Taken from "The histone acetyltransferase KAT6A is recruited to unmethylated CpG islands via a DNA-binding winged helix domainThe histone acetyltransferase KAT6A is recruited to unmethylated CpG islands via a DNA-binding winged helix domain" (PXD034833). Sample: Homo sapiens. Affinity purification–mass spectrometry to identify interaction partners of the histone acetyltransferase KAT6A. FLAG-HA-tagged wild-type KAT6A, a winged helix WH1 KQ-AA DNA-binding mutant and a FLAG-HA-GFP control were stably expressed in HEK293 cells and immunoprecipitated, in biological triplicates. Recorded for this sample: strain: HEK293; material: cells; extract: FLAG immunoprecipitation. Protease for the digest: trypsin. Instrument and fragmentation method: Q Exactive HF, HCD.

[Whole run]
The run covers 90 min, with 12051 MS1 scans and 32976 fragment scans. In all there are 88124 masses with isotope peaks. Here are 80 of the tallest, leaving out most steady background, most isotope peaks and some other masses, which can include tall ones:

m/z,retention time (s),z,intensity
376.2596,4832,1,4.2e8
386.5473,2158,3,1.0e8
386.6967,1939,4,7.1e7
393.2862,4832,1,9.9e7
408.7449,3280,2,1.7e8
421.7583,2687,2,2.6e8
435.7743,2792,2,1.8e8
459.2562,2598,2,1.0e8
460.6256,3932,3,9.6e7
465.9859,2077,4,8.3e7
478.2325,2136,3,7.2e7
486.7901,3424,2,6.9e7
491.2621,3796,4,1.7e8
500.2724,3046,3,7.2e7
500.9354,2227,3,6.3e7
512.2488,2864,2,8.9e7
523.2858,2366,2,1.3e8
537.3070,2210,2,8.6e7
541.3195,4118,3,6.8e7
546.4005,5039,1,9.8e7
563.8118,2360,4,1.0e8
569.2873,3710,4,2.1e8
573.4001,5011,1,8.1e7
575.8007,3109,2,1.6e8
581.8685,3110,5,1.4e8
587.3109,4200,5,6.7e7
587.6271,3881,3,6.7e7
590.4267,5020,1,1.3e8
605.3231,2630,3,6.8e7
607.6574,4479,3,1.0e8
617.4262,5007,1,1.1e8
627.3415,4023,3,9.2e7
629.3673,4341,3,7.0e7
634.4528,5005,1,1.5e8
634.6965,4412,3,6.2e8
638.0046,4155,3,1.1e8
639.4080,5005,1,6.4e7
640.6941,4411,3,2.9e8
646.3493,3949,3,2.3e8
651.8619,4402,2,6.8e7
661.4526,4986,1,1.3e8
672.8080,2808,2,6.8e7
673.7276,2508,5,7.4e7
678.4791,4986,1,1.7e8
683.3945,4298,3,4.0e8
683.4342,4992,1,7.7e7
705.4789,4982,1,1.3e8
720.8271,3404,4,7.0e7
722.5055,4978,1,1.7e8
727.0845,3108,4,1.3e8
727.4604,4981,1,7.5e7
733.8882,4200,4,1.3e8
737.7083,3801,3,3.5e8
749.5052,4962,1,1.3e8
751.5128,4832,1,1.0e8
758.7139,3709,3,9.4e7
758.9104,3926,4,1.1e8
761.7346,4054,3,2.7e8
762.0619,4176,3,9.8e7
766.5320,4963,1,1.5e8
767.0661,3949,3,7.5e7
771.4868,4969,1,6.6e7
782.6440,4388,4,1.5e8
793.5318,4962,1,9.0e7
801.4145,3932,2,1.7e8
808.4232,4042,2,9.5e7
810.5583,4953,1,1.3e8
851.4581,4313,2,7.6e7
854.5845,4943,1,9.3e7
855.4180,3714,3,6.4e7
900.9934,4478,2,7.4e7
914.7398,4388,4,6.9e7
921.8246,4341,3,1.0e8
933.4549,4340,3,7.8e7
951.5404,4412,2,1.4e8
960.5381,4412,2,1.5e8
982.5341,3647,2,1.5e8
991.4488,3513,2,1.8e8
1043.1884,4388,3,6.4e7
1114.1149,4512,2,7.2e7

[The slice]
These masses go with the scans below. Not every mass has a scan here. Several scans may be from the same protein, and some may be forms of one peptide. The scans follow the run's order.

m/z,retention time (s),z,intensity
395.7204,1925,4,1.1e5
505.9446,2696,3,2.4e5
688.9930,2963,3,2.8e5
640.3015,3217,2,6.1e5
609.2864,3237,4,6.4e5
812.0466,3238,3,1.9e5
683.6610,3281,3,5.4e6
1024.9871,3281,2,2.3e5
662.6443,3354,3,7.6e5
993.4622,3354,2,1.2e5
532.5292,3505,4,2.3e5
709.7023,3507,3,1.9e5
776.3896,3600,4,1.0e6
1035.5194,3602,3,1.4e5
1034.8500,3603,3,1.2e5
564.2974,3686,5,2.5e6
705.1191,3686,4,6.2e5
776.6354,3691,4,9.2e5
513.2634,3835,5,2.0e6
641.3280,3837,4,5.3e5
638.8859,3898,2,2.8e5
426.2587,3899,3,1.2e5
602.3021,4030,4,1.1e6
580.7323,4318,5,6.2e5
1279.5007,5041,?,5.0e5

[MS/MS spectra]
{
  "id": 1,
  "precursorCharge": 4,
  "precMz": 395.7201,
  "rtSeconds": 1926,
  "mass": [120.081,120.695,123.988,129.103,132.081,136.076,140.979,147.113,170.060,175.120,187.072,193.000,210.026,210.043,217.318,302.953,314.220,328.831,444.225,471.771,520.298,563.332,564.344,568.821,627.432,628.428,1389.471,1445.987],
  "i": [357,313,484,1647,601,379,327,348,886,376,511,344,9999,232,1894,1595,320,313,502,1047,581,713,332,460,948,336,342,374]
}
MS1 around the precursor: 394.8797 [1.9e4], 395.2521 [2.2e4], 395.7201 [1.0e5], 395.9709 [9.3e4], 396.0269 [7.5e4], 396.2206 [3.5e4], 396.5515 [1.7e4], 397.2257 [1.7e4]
Fragment annotation: 147.113: y1 +K; 627.432: y5; 314.220: y5++; 471.771: y8++ +GEE; 520.298: y9++ +P; 568.821: y10++ +P; 444.225: b3 +WKE; 129.103: y1-H2O
Peptide: WKEPPGEEPVRKK (0.90)
Source protein: Spindlin interactor and repressor of chromatin-binding protein (SPINDOC, Q9BUA3)

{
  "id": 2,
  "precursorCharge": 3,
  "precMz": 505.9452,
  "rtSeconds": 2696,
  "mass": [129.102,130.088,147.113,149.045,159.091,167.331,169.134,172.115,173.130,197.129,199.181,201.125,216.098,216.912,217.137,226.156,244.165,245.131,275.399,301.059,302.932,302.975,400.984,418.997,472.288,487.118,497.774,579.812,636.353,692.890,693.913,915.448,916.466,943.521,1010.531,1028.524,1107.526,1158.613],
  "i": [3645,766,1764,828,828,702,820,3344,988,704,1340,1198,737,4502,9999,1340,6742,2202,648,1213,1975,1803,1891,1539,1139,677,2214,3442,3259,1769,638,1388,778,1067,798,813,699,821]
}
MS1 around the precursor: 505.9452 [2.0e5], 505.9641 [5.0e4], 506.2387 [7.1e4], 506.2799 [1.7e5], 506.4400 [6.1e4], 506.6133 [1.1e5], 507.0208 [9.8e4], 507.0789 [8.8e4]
Fragment annotation: 147.113: y1 +K; 244.165: y2 +P; 943.521: y8; 1158.613: y10 +SQ; 579.812: y10++; 636.353: y11++ +L; 692.890: y12++ +L; 245.131: b2 +ML; 129.102: y1-H2O; 130.088: y1-NH3; 226.156: y2-H2O; 217.137: a2; 173.130: int(LS-CO); 201.125: int(LS); 216.098: int(SQ)
Peptide: MLLSQNESQKIPK (0.99)
Source protein: UPF0711 protein C18orf21 (C18orf21, Q32NC0)

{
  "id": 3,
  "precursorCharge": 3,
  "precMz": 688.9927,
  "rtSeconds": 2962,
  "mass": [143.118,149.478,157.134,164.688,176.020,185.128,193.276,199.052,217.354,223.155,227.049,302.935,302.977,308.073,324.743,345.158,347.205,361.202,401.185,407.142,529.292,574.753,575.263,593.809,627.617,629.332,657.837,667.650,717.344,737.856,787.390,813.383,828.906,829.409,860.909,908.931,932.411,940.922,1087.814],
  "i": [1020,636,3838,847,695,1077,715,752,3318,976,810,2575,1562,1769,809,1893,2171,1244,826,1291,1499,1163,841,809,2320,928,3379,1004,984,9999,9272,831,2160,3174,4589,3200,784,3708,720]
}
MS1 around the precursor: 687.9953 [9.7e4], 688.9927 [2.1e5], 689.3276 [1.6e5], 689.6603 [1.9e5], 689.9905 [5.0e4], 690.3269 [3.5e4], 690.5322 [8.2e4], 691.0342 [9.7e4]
Fragment annotation: 347.205: y3 +TAR; 717.344: y7; 529.292: y10++ +IRA; 593.809: y11++ +E; 629.332: y12++ +A; 657.837: y13++ +G; 737.856: y14++ +C(+57.02); 787.390: y15++ +V; 860.909: y16++ +M(+15.99); 940.922: y17++ +C(+57.02); 627.617: y17+++; 185.128: b2 +AL; 345.158: b3 +C(+57.02); 828.906: y16-CH4SO++; 932.411: y17-NH3++; 157.134: a2; 308.073: int(C(+57.02)M(+15.99)); 407.142: int(C(+57.02)M(+15.99)V); 829.409: y16-CH4SO++ isotope
Peptide: ALC(+57.02)M(+15.99)VC(+57.02)GAEIRAPSADTAR (0.99)
Source protein: Spindlin interactor and repressor of chromatin-binding protein (SPINDOC, Q9BUA3)

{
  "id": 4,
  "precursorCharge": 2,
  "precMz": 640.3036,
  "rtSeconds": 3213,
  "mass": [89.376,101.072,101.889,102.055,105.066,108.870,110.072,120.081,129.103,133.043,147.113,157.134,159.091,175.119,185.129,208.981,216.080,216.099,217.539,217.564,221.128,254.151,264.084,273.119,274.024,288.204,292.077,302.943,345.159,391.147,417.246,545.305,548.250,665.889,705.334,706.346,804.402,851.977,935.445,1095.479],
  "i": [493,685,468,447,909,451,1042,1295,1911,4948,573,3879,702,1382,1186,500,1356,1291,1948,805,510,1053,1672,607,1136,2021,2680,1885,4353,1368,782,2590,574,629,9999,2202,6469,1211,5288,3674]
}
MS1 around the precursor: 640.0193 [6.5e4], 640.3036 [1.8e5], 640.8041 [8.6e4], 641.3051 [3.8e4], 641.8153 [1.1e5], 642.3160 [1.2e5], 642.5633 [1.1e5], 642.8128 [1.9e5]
Fragment annotation: 175.119: y1 +R; 288.204: y2 +I; 417.246: y3 +E; 545.305: y5 +GA; 705.334: y6 +C(+57.02); 804.402: y7 +V; 935.445: y8 +M; 1095.479: y9 +C(+57.02); 185.129: b2 +AL; 345.159: b3 +C(+57.02); 157.134: a2; 264.084: int(C(+57.02)M-CO); 292.077: int(C(+57.02)M); 391.147: int(C(+57.02)MV); 102.055: Imm-E; 133.043: Imm-C(cam)
Peptide: ALC(+57.02)MVC(+57.02)GAEIR (0.99)
Source protein: Spindlin interactor and repressor of chromatin-binding protein (SPINDOC, Q9BUA3)

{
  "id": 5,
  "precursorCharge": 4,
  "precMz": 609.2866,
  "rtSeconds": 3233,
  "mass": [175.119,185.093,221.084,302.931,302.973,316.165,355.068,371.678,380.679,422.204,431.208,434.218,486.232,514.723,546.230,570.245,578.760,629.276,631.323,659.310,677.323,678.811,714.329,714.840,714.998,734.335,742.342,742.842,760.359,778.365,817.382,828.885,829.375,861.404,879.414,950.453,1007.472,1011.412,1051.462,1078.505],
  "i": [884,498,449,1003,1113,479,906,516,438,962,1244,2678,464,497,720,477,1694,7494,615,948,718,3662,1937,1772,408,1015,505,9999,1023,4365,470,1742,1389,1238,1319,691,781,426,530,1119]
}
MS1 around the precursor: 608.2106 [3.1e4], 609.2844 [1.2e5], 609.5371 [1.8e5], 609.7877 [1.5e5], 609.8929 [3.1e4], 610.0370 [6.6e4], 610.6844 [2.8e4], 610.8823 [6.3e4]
Fragment annotation: 175.119: y1 +R; 434.218: y4 +MGA; 514.723: y8++; 578.760: y9++ +Q; 629.276: y10++ +T; 678.811: y11++ +V; 714.329: y12++ +A; 742.842: y13++ +G; 828.885: y15++ +TA; 677.323: b5; 778.365: b6 +T; 879.414: b7 +T; 950.453: b8 +A; 1007.472: b9 +G; 1078.505: b10 +A; 1011.412: y8-NH3; 570.245: y9-NH3++; 734.335: y13-NH3++; 431.208: b3-H2O; 546.230: b4-H2O; 659.310: b5-H2O; 760.359: b6-H2O; 380.679: b6-H2O++; 861.404: b7-H2O
Peptide: EYRDLTTAGAVTQC(+57.02)YRDMGAR (0.99)
Source protein: Large ribosomal subunit protein eL20 (RPL18A, Q02543)

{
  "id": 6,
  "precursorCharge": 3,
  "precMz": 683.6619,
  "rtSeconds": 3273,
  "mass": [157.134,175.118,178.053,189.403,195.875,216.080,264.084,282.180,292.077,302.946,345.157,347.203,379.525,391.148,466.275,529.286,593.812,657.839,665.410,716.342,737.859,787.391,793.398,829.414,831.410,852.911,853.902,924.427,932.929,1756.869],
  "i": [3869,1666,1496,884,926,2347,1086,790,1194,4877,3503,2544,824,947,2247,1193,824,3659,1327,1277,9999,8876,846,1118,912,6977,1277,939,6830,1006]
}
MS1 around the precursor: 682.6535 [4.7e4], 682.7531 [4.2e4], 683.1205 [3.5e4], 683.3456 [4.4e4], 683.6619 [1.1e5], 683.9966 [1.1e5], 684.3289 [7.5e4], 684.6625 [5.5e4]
Against scan 3, this peptide measures about 15.99 Da lighter. Recurring here: scan 3's b3, y3, y10++, y11++, y13++, y14++ and y15++. Moved by the same mass, divided by the ion's charge: scan 3's y16++ to 852.911, y17++ to 932.929.
Fragment annotation: 175.118: y1 +R; 347.203: y3 +TA; 529.286: y10++; 593.812: y11++ +E; 657.839: y13++ +GA; 737.859: y14++ +C(+57.02); 787.391: y15++ +V; 852.911: y16++ +M; 932.929: y17++ +C(+57.02); 345.157: b3 +ALC(+57.02); 157.134: a2; 264.084: int(C(+57.02)M-CO); 292.077: int(C(+57.02)M); 391.148: int(C(+57.02)MV)
Peptide: ALC(+57.02)MVC(+57.02)GAEIRAPSADTAR (0.99)
Source protein: Spindlin interactor and repressor of chromatin-binding protein (SPINDOC, Q9BUA3)

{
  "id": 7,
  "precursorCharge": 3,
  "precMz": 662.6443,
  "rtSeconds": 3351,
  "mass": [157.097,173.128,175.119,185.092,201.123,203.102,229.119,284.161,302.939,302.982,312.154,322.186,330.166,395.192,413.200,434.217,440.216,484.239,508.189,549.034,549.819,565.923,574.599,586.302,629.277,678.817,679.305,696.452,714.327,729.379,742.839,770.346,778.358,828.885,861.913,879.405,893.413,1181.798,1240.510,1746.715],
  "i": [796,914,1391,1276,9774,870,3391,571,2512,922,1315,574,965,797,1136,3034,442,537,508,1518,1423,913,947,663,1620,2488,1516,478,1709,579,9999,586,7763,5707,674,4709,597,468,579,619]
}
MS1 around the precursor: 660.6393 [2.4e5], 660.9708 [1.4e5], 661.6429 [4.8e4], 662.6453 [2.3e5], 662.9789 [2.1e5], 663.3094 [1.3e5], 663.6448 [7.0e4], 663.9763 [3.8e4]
Relative to scan 5, this peptide measures about 448.21 Da lighter. The peaks in common include scan 5's y1, y4, y10++, y11++, y12++, y13++ and y15++. Shifted by that mass: that scan's b5 to 229.119 (b2 here), b6 to 330.166 (b3 here).
Fragment annotation: 175.119: y1 +R; 434.217: y4 +MGA; 629.277: y10++; 678.817: y11++ +V; 714.327: y12++ +A; 742.839: y13++ +G; 778.358: y14++ +A; 828.885: y15++ +T; 879.405: y16++ +T; 229.119: b2 +DL; 330.166: b3 +T; 729.379: b8; 1240.510: y10-NH3; 312.154: b3-H2O; 413.200: b4-H2O; 484.239: b5-H2O; 201.123: a2; 185.092: int(TT-H2O); 203.102: int(TT)
Peptide: DLTTAGAVTQC(+57.02)YRDMGAR (0.99)
Source protein: Large ribosomal subunit protein eL20 (RPL18A, Q02543)

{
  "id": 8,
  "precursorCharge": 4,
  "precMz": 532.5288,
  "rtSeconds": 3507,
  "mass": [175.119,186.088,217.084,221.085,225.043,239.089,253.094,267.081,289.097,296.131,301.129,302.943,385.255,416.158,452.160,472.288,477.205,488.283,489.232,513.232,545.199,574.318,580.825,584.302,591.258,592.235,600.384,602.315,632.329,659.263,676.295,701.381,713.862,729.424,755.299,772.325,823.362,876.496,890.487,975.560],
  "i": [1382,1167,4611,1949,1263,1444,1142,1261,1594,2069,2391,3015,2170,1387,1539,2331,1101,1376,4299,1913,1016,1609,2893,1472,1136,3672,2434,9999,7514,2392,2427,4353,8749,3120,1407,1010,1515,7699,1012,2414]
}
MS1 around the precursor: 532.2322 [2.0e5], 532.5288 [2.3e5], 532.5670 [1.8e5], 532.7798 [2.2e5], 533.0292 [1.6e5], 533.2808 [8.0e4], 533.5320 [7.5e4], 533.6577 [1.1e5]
Fragment annotation: 175.119: y1 +R; 385.255: y3 +PL; 472.288: y4 +S; 600.384: y5 +K; 729.424: y6 +E; 876.496: y7 +F; 975.560: y8 +V; 488.283: y8++; 580.825: y10++ +GQ; 632.329: y11++ +C; 713.862: y12++ +Y; 489.232: b5; 602.315: b6 +I; 701.381: b7 +V; 584.302: b6-H2O; 574.318: a6; 186.088: int(GQ); 267.081: int(YC); 289.097: int(CGQ); 452.160: int(YCGQ)
Peptide: KSSGEIVYCGQVFEKSPLR (0.99)
Source protein: Large ribosomal subunit protein eL20 (RPL18A, Q02543)

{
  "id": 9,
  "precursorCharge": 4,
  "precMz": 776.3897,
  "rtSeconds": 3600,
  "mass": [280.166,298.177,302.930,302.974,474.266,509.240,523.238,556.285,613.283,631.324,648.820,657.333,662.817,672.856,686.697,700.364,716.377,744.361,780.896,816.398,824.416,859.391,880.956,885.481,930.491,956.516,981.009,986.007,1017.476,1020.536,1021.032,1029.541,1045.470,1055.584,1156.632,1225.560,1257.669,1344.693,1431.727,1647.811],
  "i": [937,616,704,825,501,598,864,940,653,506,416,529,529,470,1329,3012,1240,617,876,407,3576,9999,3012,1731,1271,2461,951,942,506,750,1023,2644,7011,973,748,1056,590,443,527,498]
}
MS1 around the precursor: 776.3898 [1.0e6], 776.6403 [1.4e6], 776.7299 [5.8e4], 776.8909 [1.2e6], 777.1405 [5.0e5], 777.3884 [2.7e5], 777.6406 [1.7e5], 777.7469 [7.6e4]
Fragment annotation: 474.266: y5; 700.364: y7 +PE; 885.481: y9 +GK; 956.516: y10 +A; 1055.584: y11 +V; 1156.632: y12 +T; 1257.669: y13 +T; 672.856: y14++ +S; 1431.727: y15 +S; 716.377: y15++; 780.896: y16++ +E; 1647.811: y17 +S; 824.416: y17++; 880.956: y18++ +L; 930.491: y19++ +V; 981.009: y20++ +T; 1029.541: y21++ +P; 686.697: y21+++; 556.285: b6; 657.333: b7 +T; 744.361: b8 +S; 859.391: b9 +D; 1045.470: b10 +W; 523.238: b10++; 1020.536: y21-H2O++; 1021.032: y21-NH3++; 1225.560: b12-H2O; 613.283: b12-H2O++; 662.817: b13-H2O++; 1017.476: a10; 280.166: int(PTV-H2O); 298.177: int(PTV)
Peptide: RVGAGDTSDWPTVLSESSTTVAGKPEKGNGV (0.99)
Source protein: Spindlin interactor and repressor of chromatin-binding protein (SPINDOC, Q9BUA3)

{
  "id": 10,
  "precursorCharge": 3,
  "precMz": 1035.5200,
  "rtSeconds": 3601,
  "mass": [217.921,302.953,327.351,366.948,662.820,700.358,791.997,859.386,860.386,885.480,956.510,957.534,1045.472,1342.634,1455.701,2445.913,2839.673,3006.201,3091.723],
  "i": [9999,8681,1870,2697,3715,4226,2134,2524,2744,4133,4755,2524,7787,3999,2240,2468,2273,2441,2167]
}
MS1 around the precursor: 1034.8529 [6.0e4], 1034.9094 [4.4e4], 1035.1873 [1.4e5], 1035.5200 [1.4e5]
Fragment annotation: 700.358: y7; 885.480: y9 +GK; 956.510: y10 +A; 859.386: b9; 1045.472: b10 +W; 1342.634: b13 +PTV; 1455.701: b14 +L; 662.820: b13-H2O++; 860.386: b9 isotope
Peptide: RVGAGDTSDWPTVLSESSTTVAGKPEKGNGV isolated at M+2 (0.60)
Source protein: Spindlin interactor and repressor of chromatin-binding protein (SPINDOC, Q9BUA3), if the peptide is right

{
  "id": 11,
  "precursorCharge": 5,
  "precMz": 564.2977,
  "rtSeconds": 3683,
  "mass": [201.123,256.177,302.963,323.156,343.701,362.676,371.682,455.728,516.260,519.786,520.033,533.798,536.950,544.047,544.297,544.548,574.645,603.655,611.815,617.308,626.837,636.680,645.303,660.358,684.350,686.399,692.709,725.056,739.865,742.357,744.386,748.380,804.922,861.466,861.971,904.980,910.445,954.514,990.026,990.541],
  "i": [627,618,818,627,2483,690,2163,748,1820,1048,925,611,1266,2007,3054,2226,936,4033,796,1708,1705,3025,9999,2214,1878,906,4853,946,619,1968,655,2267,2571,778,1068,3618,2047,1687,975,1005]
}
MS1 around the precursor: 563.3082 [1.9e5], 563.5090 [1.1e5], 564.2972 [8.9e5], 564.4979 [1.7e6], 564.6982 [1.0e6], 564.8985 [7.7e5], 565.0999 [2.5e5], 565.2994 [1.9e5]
Fragment annotation: 686.399: y6; 343.701: y6++; 533.798: y9++ +SRH; 626.837: y10++ +W; 684.350: y11++ +D; 748.380: y12++ +Q; 804.922: y13++ +L; 536.950: y13+++; 861.466: y14++ +L; 574.645: y14+++; 904.980: y15++ +S; 603.655: y15+++; 954.514: y16++ +V; 636.680: y16+++; 990.026: y17++ +A; 660.358: y17+++; 692.709: y18+++ +P; 725.056: y19+++ +P; 256.177: b2 +VR; 516.260: b4 +ME; 645.303: b5 +E; 323.156: b5++; 742.357: b6 +P; 371.682: b6++; 910.445: b8 +PA; 455.728: b8++; 739.865: y12-NH3++; 362.676: b6-H2O++; 617.308: a5; 201.123: int(SL); 861.971: y14++ isotope
Peptide: VRMEEPPAVSLLQDWSRHPQGTKR (0.99)
Source protein: Spindlin interactor and repressor of chromatin-binding protein (SPINDOC, Q9BUA3)

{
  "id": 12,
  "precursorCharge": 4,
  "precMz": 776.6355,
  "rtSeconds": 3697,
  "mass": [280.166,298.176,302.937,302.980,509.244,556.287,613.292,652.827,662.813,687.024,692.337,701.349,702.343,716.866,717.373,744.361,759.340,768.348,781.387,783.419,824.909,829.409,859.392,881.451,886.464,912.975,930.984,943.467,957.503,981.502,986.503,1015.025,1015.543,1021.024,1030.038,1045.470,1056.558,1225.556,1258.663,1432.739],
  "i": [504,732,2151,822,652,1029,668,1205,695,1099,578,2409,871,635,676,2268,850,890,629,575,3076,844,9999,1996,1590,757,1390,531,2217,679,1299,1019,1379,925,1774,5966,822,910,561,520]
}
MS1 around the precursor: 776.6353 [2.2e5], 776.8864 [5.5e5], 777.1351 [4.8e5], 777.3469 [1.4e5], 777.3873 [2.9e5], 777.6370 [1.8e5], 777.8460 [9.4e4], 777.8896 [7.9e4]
Against scan 9, this peptide measures about 0.98 Da heavier. Recurring here: scan 9's b6, b8, b9 and b10. Shifted by that mass: scan 9's y7 to 701.349, y9 to 886.464, y10 to 957.503, y11 to 1056.558, y13 to 1258.663.
Fragment annotation: 701.349: y7; 886.464: y9 +GK; 957.503: y10 +A; 1056.558: y11 +V; 1258.663: y13 +TT; 1432.739: y15 +SS; 716.866: y15++; 781.387: y16++ +E; 824.909: y17++ +S; 881.451: y18++ +L; 930.984: y19++ +V; 981.502: y20++ +T; 1030.038: y21++ +P; 687.024: y21+++; 556.287: b6; 744.361: b8 +TS; 859.392: b9 +D; 1045.470: b10 +W; 1021.024: y21-H2O++; 1225.556: b12-H2O; 613.292: b12-H2O++; 662.813: b13-H2O++; 280.166: int(PTV-H2O); 298.176: int(PTV); 717.373: y15++ isotope
Peptide: RVGAGDTSDWPTVLSESSTTVAGKPEKGN(+0.98)GV (0.90)
Source protein: Spindlin interactor and repressor of chromatin-binding protein (SPINDOC, Q9BUA3)

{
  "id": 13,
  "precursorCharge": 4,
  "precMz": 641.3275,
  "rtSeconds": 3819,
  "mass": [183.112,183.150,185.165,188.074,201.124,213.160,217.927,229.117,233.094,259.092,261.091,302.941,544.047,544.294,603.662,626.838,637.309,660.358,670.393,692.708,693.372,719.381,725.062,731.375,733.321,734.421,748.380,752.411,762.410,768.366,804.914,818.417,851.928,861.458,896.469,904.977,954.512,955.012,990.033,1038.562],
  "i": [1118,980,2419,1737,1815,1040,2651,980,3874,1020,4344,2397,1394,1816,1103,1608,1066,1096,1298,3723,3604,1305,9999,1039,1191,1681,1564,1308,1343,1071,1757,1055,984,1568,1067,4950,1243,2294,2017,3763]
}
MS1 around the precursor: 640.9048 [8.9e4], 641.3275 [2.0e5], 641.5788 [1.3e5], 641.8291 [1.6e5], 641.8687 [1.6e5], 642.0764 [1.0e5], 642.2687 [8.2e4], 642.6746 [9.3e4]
Against scan 11, the neutral mass is about 255.17 Da lighter. The peaks in common include that scan's y14++, y15++, y15+++, y16++, y17++, y17+++, y18+++ and y19+++. Moved by the same mass: that scan's b4 to 261.091 (b2 here).
Fragment annotation: 626.838: y10++; 748.380: y12++ +QD; 804.914: y13++ +L; 861.458: y14++ +L; 904.977: y15++ +S; 603.662: y15+++; 954.512: y16++ +V; 990.033: y17++ +A; 660.358: y17+++; 1038.562: y18++ +P; 692.708: y18+++; 725.062: y19+++ +P; 544.047: y19++++; 261.091: b2 +ME; 896.469: y15-NH3++; 233.094: a2; 183.112: int(SL-H2O); 201.124: int(SL); 259.092: int(EE); 544.294: y19++++ isotope; 955.012: y16++ isotope
Peptide: MEEPPAVSLLQDWSRHPQGTKR (0.90)
Source protein: Spindlin interactor and repressor of chromatin-binding protein (SPINDOC, Q9BUA3)

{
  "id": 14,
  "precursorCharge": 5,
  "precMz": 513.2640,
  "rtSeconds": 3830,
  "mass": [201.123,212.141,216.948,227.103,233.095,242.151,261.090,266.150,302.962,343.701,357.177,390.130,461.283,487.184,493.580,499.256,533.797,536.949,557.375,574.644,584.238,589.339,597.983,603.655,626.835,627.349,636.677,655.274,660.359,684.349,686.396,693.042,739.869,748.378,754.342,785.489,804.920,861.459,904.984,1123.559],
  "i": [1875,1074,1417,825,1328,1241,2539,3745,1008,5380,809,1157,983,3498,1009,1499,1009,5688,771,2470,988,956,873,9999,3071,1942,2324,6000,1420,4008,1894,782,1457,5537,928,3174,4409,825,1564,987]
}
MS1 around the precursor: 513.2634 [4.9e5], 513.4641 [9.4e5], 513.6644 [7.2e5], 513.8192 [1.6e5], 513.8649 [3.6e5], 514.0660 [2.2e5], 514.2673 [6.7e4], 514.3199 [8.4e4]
The same neutral mass as scan 13, in a different charge state and at about the same time. Shared peaks include scan 13's b2, y10++, y12++, y13++, y14++, y15++, y15+++ and y17+++.
Fragment annotation: 461.283: y4; 589.339: y5 +Q; 686.396: y6 +P; 343.701: y6++; 533.797: y9++ +SRH; 626.835: y10++ +W; 684.349: y11++ +D; 748.378: y12++ +Q; 499.256: y12+++; 804.920: y13++ +L; 536.949: y13+++; 861.459: y14++ +L; 574.644: y14+++; 904.984: y15++ +S; 603.655: y15+++; 636.677: y16+++ +V; 660.359: y17+++ +A; 261.090: b2 +ME; 390.130: b3 +E; 487.184: b4 +P; 584.238: b5 +P; 655.274: b6 +A; 754.342: b7 +V; 739.869: y12-NH3++; 233.095: a2; 201.123: int(SL); 227.103: int(EP); 242.151: int(LQ); 266.150: int(PPA); 357.177: int(LQD)
Peptide: MEEPPAVSLLQDWSRHPQGTKR (0.99)
Source protein: Spindlin interactor and repressor of chromatin-binding protein (SPINDOC, Q9BUA3)

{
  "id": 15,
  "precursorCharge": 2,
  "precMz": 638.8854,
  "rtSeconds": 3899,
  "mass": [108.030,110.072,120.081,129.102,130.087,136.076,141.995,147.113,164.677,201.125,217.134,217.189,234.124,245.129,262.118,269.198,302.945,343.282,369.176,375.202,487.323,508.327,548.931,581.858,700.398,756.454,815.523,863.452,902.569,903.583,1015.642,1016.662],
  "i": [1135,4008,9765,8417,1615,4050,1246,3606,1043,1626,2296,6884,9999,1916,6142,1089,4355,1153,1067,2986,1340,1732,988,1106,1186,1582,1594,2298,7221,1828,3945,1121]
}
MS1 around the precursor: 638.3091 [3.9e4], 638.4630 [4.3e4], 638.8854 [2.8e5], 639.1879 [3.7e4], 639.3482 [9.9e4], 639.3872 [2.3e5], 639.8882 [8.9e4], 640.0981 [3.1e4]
Fragment annotation: 147.113: y1 +K; 487.323: y5; 815.523: y8 +SLK; 902.569: y9 +S; 1015.642: y10 +L; 508.327: y10++; 581.858: y11++ +F; 262.118: b2 +NF; 375.202: b3 +L; 129.102: y1-H2O; 130.087: y1-NH3; 234.124: a2; 201.125: int(LS); 120.081: Imm-F
Peptide: NFLSSLKGGLLK (0.99)
Source protein: UPF0711 protein C18orf21 (C18orf21, Q32NC0)

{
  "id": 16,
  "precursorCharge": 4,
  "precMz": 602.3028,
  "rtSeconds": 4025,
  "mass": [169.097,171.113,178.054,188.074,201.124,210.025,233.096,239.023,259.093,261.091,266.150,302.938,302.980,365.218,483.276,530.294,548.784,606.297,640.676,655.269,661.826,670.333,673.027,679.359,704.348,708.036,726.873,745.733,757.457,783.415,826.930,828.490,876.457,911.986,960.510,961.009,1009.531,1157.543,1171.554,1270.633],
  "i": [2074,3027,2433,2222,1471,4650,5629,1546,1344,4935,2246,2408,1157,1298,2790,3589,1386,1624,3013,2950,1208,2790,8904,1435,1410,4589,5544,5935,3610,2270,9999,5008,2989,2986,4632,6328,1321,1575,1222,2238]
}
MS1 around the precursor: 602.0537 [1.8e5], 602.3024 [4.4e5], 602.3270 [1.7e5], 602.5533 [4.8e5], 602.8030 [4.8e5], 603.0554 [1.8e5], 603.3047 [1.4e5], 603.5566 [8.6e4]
Compared with scan 13, the neutral mass is about 156.10 Da lighter. Shared peaks include scan 13's b2. Moved by the same mass, divided by the ion's charge: scan 13's y10++ to 548.784 (y9++ here), y12++ to 670.333 (y11++ here), y13++ to 726.873 (y12++ here), y14++ to 783.415 (y13++ here), y15++ to 826.930 (y14++ here).
Fragment annotation: 530.294: y5; 548.784: y9++; 606.297: y10++ +D; 670.333: y11++ +Q; 726.873: y12++ +L; 783.415: y13++ +L; 826.930: y14++ +S; 876.457: y15++ +V; 911.986: y16++ +A; 960.510: y17++ +P; 640.676: y17+++; 673.027: y18+++ +P; 261.091: b2 +ME; 233.096: a2; 169.097: int(PA); 171.113: int(AV); 201.124: int(SL); 259.093: int(EE); 266.150: int(PPA); 365.218: int(PPAV); 961.009: y17++ isotope
Peptide: MEEPPAVSLLQDWSRHPQGTK (0.99)
Source protein: Spindlin interactor and repressor of chromatin-binding protein (SPINDOC, Q9BUA3)

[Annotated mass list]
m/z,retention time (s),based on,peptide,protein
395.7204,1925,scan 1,WKEPPGEEPVRKK,SPINDOC
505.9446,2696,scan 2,MLLSQNESQKIPK,C18orf21
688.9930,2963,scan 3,ALC(+57.02)M(+15.99)VC(+57.02)GAEIRAPSADTAR,SPINDOC
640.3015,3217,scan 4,ALC(+57.02)MVC(+57.02)GAEIR,SPINDOC
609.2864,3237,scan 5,EYRDLTTAGAVTQC(+57.02)YRDMGAR,RPL18A
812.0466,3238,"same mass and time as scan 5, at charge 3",EYRDLTTAGAVTQC(+57.02)YRDMGAR,RPL18A
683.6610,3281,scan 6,ALC(+57.02)MVC(+57.02)GAEIRAPSADTAR,SPINDOC
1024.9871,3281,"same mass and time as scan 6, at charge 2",ALC(+57.02)MVC(+57.02)GAEIRAPSADTAR,SPINDOC
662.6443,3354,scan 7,DLTTAGAVTQC(+57.02)YRDMGAR,RPL18A
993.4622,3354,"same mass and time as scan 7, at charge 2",DLTTAGAVTQC(+57.02)YRDMGAR,RPL18A
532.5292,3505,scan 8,KSSGEIVYCGQVFEKSPLR,RPL18A
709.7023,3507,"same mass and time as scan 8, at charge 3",KSSGEIVYCGQVFEKSPLR,RPL18A
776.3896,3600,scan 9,RVGAGDTSDWPTVLSESSTTVAGKPEKGNGV,SPINDOC
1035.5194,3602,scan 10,RVGAGDTSDWPTVLSESSTTVAGKPEKGNGV isolated at M+2 (uncertain),"SPINDOC, if the peptide is right"
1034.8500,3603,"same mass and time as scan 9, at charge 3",RVGAGDTSDWPTVLSESSTTVAGKPEKGNGV,SPINDOC
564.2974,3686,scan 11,VRMEEPPAVSLLQDWSRHPQGTKR,SPINDOC
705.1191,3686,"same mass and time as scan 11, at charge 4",VRMEEPPAVSLLQDWSRHPQGTKR,SPINDOC
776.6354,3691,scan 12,RVGAGDTSDWPTVLSESSTTVAGKPEKGN(+0.98)GV,SPINDOC
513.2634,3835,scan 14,MEEPPAVSLLQDWSRHPQGTKR,SPINDOC
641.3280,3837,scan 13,MEEPPAVSLLQDWSRHPQGTKR,SPINDOC
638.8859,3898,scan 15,NFLSSLKGGLLK,C18orf21
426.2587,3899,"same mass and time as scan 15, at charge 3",NFLSSLKGGLLK,C18orf21
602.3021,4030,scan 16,MEEPPAVSLLQDWSRHPQGTK,SPINDOC
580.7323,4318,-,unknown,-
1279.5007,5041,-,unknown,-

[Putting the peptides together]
- Scans 1, 3, 4, 6, 9, 11, 12, 13, 14 and 16: 7 peptides of Spindlin interactor and repressor of chromatin-binding protein (SPINDOC, Q9BUA3). These scans cover residues 89-107, 219-231 and 328-381 of its 381 residues. Scan 10 may belong here too.
- Scans 2 and 15: 2 peptides of UPF0711 protein C18orf21 (C18orf21, Q32NC0). These scans cover residues 192-204 and 209-220 of its 220 residues.
- Scans 5, 7 and 8: 3 peptides of Large ribosomal subunit protein eL20 (RPL18A, Q02543). These scans cover residues 56-74 and 96-116 of its 176 residues.